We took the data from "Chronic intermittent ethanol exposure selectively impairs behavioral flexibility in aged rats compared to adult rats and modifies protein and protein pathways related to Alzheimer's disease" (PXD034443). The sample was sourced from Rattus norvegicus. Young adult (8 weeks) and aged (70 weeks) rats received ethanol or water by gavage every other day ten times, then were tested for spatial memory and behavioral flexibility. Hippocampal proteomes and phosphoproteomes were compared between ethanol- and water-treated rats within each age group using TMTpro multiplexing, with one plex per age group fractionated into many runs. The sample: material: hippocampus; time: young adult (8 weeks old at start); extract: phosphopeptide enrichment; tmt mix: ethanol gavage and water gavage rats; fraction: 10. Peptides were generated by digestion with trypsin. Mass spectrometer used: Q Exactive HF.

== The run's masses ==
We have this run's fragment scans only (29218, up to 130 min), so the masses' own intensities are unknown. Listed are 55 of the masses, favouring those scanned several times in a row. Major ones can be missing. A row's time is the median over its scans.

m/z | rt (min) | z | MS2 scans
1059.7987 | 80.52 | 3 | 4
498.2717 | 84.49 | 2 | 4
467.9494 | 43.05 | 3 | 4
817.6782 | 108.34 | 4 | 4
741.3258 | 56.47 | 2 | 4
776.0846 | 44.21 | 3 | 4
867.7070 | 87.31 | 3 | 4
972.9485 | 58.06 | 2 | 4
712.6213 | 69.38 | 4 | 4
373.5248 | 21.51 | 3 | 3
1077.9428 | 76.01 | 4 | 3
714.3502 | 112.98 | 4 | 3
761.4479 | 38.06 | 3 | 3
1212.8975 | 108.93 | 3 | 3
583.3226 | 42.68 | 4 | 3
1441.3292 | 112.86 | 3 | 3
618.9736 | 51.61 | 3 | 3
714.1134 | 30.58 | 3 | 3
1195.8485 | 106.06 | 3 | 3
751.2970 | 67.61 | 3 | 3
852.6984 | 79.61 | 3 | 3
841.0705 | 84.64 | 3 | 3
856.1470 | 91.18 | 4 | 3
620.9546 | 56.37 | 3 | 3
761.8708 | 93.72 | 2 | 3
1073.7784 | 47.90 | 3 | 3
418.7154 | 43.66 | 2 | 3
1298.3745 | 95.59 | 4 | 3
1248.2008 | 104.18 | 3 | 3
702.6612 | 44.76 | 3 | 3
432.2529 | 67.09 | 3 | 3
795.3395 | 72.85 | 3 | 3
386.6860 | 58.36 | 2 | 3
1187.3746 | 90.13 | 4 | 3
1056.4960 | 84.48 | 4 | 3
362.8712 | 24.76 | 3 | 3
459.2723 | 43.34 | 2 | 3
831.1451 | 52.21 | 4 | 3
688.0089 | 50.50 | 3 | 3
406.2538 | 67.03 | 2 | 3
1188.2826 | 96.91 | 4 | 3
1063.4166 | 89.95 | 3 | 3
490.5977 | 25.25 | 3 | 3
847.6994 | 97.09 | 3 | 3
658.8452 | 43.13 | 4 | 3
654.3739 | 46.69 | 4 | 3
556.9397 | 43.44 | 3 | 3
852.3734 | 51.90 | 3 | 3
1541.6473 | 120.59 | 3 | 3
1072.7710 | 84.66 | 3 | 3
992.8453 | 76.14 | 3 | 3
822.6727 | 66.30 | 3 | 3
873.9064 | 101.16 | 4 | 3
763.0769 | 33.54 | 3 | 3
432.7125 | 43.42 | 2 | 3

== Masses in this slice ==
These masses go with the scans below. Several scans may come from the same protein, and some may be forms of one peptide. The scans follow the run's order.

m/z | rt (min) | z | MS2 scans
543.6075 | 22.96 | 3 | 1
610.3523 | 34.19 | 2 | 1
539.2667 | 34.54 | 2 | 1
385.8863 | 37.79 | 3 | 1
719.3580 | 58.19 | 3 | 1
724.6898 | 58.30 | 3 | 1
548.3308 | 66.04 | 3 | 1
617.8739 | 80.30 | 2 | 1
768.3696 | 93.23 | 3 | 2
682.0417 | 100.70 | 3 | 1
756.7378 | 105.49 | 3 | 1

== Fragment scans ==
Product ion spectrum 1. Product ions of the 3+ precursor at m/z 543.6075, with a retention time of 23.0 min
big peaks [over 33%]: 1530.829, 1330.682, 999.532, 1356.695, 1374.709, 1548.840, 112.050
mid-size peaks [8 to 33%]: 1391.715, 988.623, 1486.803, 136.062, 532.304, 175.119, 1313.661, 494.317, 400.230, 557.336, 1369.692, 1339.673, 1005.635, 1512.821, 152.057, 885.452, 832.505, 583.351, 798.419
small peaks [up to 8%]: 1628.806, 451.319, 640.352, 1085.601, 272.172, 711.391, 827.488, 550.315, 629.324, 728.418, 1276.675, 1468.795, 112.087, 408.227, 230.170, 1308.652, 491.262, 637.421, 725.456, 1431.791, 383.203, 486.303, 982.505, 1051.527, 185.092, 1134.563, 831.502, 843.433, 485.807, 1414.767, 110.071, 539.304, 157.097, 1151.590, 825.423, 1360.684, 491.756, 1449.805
Peak assignments: {"imm(R-NH3)": 112.087, "y1": 175.119, "y3-NH3": 383.203, "y3": 400.230, "y7 2+": 408.227, "y9-H2O 2+": 491.262, "y9-NH3 2+": 491.756, "b3-H3PO4": 532.304, "y4-NH3": 539.304, "y5-NH3": 640.352, "y6-NH3": 711.391, "y6": 728.418, "y7-NH3": 798.419, "y8-NH3": 885.452, "y9-NH3": 982.505, "y9": 999.532, "p": 1628.806}
Proposed peptides:
* [TMTpro]-GTS[Phospho]PSSATRPQR (85%)
* [TMTpro]-GT[Phospho]SPSSATRPQR (5%)
The fragments leave the site open.

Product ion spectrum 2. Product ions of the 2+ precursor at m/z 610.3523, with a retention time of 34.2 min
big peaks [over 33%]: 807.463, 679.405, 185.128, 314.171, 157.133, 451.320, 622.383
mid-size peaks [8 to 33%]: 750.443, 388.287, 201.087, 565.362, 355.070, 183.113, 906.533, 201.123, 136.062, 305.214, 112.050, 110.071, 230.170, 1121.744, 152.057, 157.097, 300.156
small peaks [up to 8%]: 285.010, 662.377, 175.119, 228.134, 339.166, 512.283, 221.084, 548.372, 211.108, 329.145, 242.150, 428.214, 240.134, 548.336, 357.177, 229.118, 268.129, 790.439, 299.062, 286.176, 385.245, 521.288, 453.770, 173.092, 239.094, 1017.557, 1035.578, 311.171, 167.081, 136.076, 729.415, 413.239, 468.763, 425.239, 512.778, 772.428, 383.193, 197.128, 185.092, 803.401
Peak assignments: {"internal VG": 157.097, "a2": 157.133, "internal AE-CO": 173.092, "b2": 185.128, "internal AE": 201.087, "internal EV-CO": 201.123, "internal EV-H2O": 211.108, "internal VGA": 228.134, "internal EV": 229.118, "a3": 286.176, "internal AEV": 300.156, "whole tag": 305.214, "b3": 314.171, "internal AEVG": 357.177, "a4": 385.245, "b4": 413.239, "y1": 451.320, "y7 2+": 453.770, "y2-NH3": 548.336, "y2": 565.362, "y3": 622.383, "y4-NH3": 662.377, "y4": 679.405, "y5": 750.443, "y6-NH3": 790.439, "y6": 807.463, "y7": 906.533, "y8-H2O": 1017.557, "y8": 1035.578}
Proposed peptides:
* IAEVGAGGNK[TMTpro] (99%)

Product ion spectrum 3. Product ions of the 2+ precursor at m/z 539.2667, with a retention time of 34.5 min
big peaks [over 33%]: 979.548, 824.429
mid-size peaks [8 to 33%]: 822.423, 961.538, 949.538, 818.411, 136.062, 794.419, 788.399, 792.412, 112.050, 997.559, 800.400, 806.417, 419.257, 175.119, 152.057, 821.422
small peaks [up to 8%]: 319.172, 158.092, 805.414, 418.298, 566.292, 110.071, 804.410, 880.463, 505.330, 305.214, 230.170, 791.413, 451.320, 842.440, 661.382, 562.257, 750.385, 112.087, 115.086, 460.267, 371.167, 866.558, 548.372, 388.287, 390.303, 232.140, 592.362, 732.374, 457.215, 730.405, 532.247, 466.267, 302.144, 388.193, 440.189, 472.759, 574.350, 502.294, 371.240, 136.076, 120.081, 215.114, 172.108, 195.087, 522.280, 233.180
Peak assignments: {"imm(R-NH3)": 112.087, "y1-NH3": 158.092, "y1": 175.119, "y2-NH3": 215.114, "y2": 232.140, "y3-NH3": 302.144, "whole tag": 305.214, "y3": 319.172, "y4-H3PO4": 388.193, "a1": 390.303, "b1": 418.298, "b2": 505.330, "y6-H3PO4": 562.257, "b3-H2O": 574.350, "b3": 592.362, "b4-H3PO4": 661.382}
Proposed peptides:
* [TMTpro]-LSSS[Phospho]SGR (85%)
* none of these (15%)

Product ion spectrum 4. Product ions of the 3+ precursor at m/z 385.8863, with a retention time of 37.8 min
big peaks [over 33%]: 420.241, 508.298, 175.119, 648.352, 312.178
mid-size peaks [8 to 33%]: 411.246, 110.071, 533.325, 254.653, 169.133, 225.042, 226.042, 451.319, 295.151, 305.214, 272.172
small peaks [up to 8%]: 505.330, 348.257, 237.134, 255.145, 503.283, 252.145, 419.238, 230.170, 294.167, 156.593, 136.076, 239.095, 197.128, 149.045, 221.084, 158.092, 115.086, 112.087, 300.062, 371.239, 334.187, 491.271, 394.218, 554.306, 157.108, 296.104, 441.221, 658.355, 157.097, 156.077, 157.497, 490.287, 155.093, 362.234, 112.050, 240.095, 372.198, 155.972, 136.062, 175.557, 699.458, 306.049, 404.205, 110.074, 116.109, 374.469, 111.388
Peak assignments: {"imm(H)": 110.071, "imm(R-NH3)": 112.087, "y2 2+": 156.593, "y1-H2O": 157.108, "y1-NH3": 158.092, "internal PV-CO": 169.133, "y1": 175.119, "internal PV": 197.128, "internal VH": 237.134, "y4 2+": 254.653, "y2-H2O": 294.167, "y2-NH3": 295.151, "whole tag": 305.214, "y2": 312.178, "internal PVH": 334.187, "y3-NH3": 394.218, "y3": 411.246, "b1": 420.241, "y4-H2O": 490.287, "b6 2+": 491.271, "a2": 505.330, "y4": 508.298, "b2": 533.325, "b3": 648.352}
Proposed peptides:
* [TMTpro]-DIDPVHR (99%)

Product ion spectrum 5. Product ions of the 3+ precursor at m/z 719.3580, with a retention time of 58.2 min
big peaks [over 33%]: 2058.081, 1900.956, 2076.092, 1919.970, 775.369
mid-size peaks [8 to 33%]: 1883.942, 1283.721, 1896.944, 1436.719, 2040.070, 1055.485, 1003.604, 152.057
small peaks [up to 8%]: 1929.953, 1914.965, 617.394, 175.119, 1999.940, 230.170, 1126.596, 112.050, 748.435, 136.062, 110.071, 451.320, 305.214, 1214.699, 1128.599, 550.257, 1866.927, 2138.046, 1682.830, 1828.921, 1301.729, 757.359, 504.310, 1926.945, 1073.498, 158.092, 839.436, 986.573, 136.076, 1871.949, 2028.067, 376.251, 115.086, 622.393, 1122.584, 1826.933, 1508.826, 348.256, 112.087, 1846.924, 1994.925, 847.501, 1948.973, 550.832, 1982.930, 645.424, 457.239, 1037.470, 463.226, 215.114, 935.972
Peak assignments: {"imm(R-NH3)": 112.087, "y1-NH3": 158.092, "y1": 175.119, "y2-NH3": 215.114, "whole tag": 305.214, "a1": 348.256, "b1": 376.251, "y5": 463.226, "b3": 504.310, "y6": 550.257, "b8 2+": 550.832, "b4": 617.394, "b5": 748.435, "y8-H2O": 757.359, "y8": 775.369, "b6": 847.501, "b7-NH3": 986.573, "b7": 1003.604, "y11-H3PO4": 1055.485, "b9": 1214.699, "b10-H3PO4": 1283.721, "b12-H3PO4": 1508.826, "y17-H3PO4": 1682.830}
Proposed peptides:
* [TMTpro]-AGALMVRPNS[Phospho]PQSSGSGR (99%)

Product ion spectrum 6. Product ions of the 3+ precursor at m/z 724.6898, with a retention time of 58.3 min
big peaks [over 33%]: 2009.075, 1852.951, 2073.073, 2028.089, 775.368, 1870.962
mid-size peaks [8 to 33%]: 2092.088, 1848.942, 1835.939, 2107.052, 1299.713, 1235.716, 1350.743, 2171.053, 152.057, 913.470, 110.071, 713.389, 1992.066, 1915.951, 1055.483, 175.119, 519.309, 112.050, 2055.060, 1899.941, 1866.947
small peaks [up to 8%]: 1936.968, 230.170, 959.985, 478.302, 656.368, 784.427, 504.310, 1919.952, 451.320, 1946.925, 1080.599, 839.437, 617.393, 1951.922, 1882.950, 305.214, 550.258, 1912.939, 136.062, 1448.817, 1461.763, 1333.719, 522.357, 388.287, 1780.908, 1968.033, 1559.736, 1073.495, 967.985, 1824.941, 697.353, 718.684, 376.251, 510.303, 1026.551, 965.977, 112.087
Relative to scan 5, this peptide measures about 16.00 Da heavier. Shared peaks include scan 5's b1, b3, b4, y1, y6 and y8.
Peak assignments: {"imm(R-NH3)": 112.087, "y1": 175.119, "whole tag": 305.214, "b1": 376.251, "b3": 504.310, "b7 2+": 510.303, "y6": 550.258, "b4": 617.393, "p-H2O 3+": 718.684, "y8": 775.368, "y11-H3PO4": 1055.483, "b10-H3PO4": 1299.713}
Proposed peptides:
* [TMTpro]-AGALM[Oxidation]VRPNS[Phospho]PQSSGSGR (90%)

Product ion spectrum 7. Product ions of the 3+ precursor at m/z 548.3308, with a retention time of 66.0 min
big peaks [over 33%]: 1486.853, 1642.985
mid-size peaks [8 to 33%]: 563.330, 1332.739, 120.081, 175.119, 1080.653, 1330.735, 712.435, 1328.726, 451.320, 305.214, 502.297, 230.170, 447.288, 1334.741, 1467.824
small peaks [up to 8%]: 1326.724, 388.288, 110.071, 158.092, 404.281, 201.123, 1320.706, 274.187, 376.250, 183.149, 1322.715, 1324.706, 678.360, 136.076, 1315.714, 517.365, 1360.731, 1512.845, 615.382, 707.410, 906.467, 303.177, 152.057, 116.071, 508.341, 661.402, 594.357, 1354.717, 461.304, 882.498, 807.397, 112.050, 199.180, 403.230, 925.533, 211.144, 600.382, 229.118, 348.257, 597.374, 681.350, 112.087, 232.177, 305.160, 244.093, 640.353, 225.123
Peak assignments: {"imm(R-NH3)": 112.087, "imm(F)": 120.081, "y1-NH3": 158.092, "y1": 175.119, "y2-NH3": 305.160, "whole tag": 305.214, "y4": 563.330, "b5 2+": 597.374, "b6 2+": 661.402, "y5": 678.360, "y6": 807.397, "y7": 906.467, "b4": 1080.653, "p": 1642.985}
Proposed peptides:
* [TMTpro]-K[TMTpro]VEDLQFR (99%)

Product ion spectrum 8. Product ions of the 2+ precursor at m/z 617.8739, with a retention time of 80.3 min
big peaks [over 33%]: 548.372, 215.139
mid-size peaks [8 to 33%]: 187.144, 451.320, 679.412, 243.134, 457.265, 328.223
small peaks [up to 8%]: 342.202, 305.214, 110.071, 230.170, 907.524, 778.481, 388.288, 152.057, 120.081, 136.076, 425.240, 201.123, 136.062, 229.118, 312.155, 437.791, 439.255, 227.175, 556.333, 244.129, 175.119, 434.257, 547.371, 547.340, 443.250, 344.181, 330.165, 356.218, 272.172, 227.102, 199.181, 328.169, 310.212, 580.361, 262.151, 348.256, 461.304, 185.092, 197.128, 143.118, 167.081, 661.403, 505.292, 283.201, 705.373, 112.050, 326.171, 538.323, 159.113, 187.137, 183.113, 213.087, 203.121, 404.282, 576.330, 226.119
Peak assignments: {"a2": 187.144, "b2-H2O": 197.128, "internal LI-CO": 199.181, "internal EV-CO": 201.123, "b2": 215.139, "internal LI": 227.175, "internal EV": 229.118, "internal IE": 243.134, "whole tag": 305.214, "b3-H2O": 310.212, "internal VMP": 328.169, "b3": 328.223, "internal IEV": 342.202, "internal LIE": 356.218, "b4-H2O": 439.255, "y1": 451.320, "b4": 457.265, "b5-H2O": 538.323, "y2": 548.372, "b5": 556.333, "y3-H2O": 661.403, "y3": 679.412, "y4": 778.481, "y5": 907.524}
Proposed peptides:
* TLIEVMPK[TMTpro] (99%)

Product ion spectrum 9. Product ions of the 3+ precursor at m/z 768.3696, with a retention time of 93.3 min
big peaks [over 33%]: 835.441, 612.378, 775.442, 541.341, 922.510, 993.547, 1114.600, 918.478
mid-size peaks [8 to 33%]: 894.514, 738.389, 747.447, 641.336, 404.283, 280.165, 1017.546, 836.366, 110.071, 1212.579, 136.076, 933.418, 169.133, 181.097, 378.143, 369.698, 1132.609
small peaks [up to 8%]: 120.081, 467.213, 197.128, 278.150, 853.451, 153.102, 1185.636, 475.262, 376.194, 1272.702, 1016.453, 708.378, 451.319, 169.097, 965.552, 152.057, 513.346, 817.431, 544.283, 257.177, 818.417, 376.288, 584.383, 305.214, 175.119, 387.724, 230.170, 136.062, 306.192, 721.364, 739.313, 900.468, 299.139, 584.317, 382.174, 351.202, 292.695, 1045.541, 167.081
Peak assignments: {"imm(H)": 110.071, "imm(F)": 120.081, "imm(Y)": 136.076, "internal AP": 169.097, "internal PV-CO": 169.133, "y1": 175.119, "internal PV": 197.128, "whole tag": 305.214, "y8-H3PO4 2+": 369.698, "y4": 376.194, "a1": 376.288, "internal PVT[Phospho]": 378.143, "internal AYF": 382.174, "b1": 404.283, "y9 2+": 467.213, "y5": 475.262, "a2": 513.346, "b2": 541.341, "y6-H3PO4": 544.283, "a3": 584.383, "b3": 612.378, "y7-H3PO4": 641.336, "y8-H3PO4": 738.389, "y7": 739.313, "a4": 747.447, "b4": 775.442, "y9-H3PO4": 835.441, "y8": 836.366, "a5": 894.514, "b5": 922.510, "y9": 933.418, "a6": 965.552, "b6": 993.547, "y10-H3PO4": 1016.453, "y12-H3PO4": 1212.579, "b9-H3PO4": 1272.702}
Proposed peptides:
* [TMTpro]-VHAYFAPVT[Phospho]PPPS[Phospho]VGGSR (99%)

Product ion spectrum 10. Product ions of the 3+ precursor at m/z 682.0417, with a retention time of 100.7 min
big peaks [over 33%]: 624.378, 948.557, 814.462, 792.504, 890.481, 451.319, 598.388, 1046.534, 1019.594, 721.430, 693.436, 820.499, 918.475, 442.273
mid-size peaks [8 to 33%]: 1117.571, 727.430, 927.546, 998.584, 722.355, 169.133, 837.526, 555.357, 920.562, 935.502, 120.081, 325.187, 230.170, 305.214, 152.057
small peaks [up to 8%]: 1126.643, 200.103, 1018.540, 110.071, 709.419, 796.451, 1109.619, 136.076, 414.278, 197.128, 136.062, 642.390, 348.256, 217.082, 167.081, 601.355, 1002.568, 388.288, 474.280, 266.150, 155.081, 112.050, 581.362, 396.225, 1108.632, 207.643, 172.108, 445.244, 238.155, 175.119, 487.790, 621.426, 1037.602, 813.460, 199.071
Peak assignments: {"imm(H)": 110.071, "imm(F)": 120.081, "internal PV-CO": 169.133, "internal QA-CO": 172.108, "internal PV": 197.128, "internal SE-H2O": 199.071, "internal QA": 200.103, "internal SE": 217.082, "whole tag": 305.214, "internal PVQ": 325.187, "internal PVQA": 396.225, "a1": 414.278, "b1": 442.273, "y1": 451.319, "b2": 555.357, "y2-NH3": 581.362, "y2": 598.388, "b3-H3PO4": 624.378, "y3-H2O": 709.419, "b4-H3PO4": 721.430, "b3": 722.355, "y3": 727.430, "y4-H2O": 796.451, "y4": 814.462, "b5-H3PO4": 820.499, "a5": 890.481, "b5": 918.475, "y5": 927.546, "b6-H3PO4": 948.557, "y6": 998.584, "a6": 1018.540, "b7-H3PO4": 1019.594, "b6": 1046.534, "y7-H2O": 1108.632, "y7-NH3": 1109.619, "b7": 1117.571, "y7": 1126.643}
Proposed peptides:
* [TMTpro]-HIS[Phospho]PVQALSEFK[TMTpro] (99%)

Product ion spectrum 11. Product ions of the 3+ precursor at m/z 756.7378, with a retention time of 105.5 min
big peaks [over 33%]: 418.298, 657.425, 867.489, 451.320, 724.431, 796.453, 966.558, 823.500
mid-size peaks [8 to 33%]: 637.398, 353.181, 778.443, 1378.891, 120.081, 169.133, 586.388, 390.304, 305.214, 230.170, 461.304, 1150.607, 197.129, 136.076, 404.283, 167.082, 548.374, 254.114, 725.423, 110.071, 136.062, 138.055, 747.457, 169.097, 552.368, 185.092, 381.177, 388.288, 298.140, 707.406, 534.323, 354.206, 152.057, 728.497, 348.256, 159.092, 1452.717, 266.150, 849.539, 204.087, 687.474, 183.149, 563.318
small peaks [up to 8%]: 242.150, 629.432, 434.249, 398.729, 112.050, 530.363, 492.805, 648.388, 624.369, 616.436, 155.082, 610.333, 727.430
Peak assignments: {"imm(Y)": 136.076, "imm(W)": 159.092, "internal PV-CO": 169.133, "internal PV": 197.129, "internal AAV": 242.150, "whole tag": 305.214, "y3-NH3 2+": 354.206, "b1": 404.283, "y1": 451.320, "b3": 624.369, "y2": 637.398, "b4-H2O": 707.406, "y3": 724.431, "b5-H2O": 778.443, "b5": 796.453, "y4": 823.500, "b6": 867.489, "b7": 966.558, "b9-H3PO4": 1150.607}
Proposed peptides:
* [TMTpro]-VYGTAAVN[Deamidated]S[Phospho]PVVSWK[TMTpro] selected as M+1 (90%)

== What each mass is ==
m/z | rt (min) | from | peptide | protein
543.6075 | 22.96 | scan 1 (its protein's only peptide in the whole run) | [TMTpro]-GTS[Phospho]PSSATRPQR (site uncertain) | Nup93 (rests on one peptide)
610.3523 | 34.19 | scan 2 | IAEVGAGGNK[TMTpro] | Pura
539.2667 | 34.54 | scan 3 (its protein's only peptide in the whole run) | [TMTpro]-LSSS[Phospho]SGR | Irs1 (rests on one peptide)
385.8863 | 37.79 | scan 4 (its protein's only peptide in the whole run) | [TMTpro]-DIDPVHR | Phkb (rests on one peptide)
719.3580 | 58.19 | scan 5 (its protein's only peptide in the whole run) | [TMTpro]-AGALMVRPNS[Phospho]PQSSGSGR | Ankrd63 (rests on one peptide)
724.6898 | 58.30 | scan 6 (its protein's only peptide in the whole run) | [TMTpro]-AGALM[Oxidation]VRPNS[Phospho]PQSSGSGR | Ankrd63 (rests on one peptide)
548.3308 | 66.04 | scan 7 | [TMTpro]-K[TMTpro]VEDLQFR | Clip2 (or a close relative)
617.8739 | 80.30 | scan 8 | TLIEVMPK[TMTpro] | Cyfip2
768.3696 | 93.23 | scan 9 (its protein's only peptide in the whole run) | [TMTpro]-VHAYFAPVT[Phospho]PPPS[Phospho]VGGSR | Fbxl20 (rests on one peptide)
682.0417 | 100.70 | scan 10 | [TMTpro]-HIS[Phospho]PVQALSEFK[TMTpro] | Ctnna2
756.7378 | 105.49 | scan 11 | [TMTpro]-VYGTAAVN[Deamidated]S[Phospho]PVVSWK[TMTpro] selected as M+1 | Ctnna2

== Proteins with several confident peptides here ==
- Scans 10 and 11: 2 peptides of Catenin alpha-2 (Ctnna2, A0ABK0LFY4). These scans cover residues 906-920 and 950-961 of its 966 residues.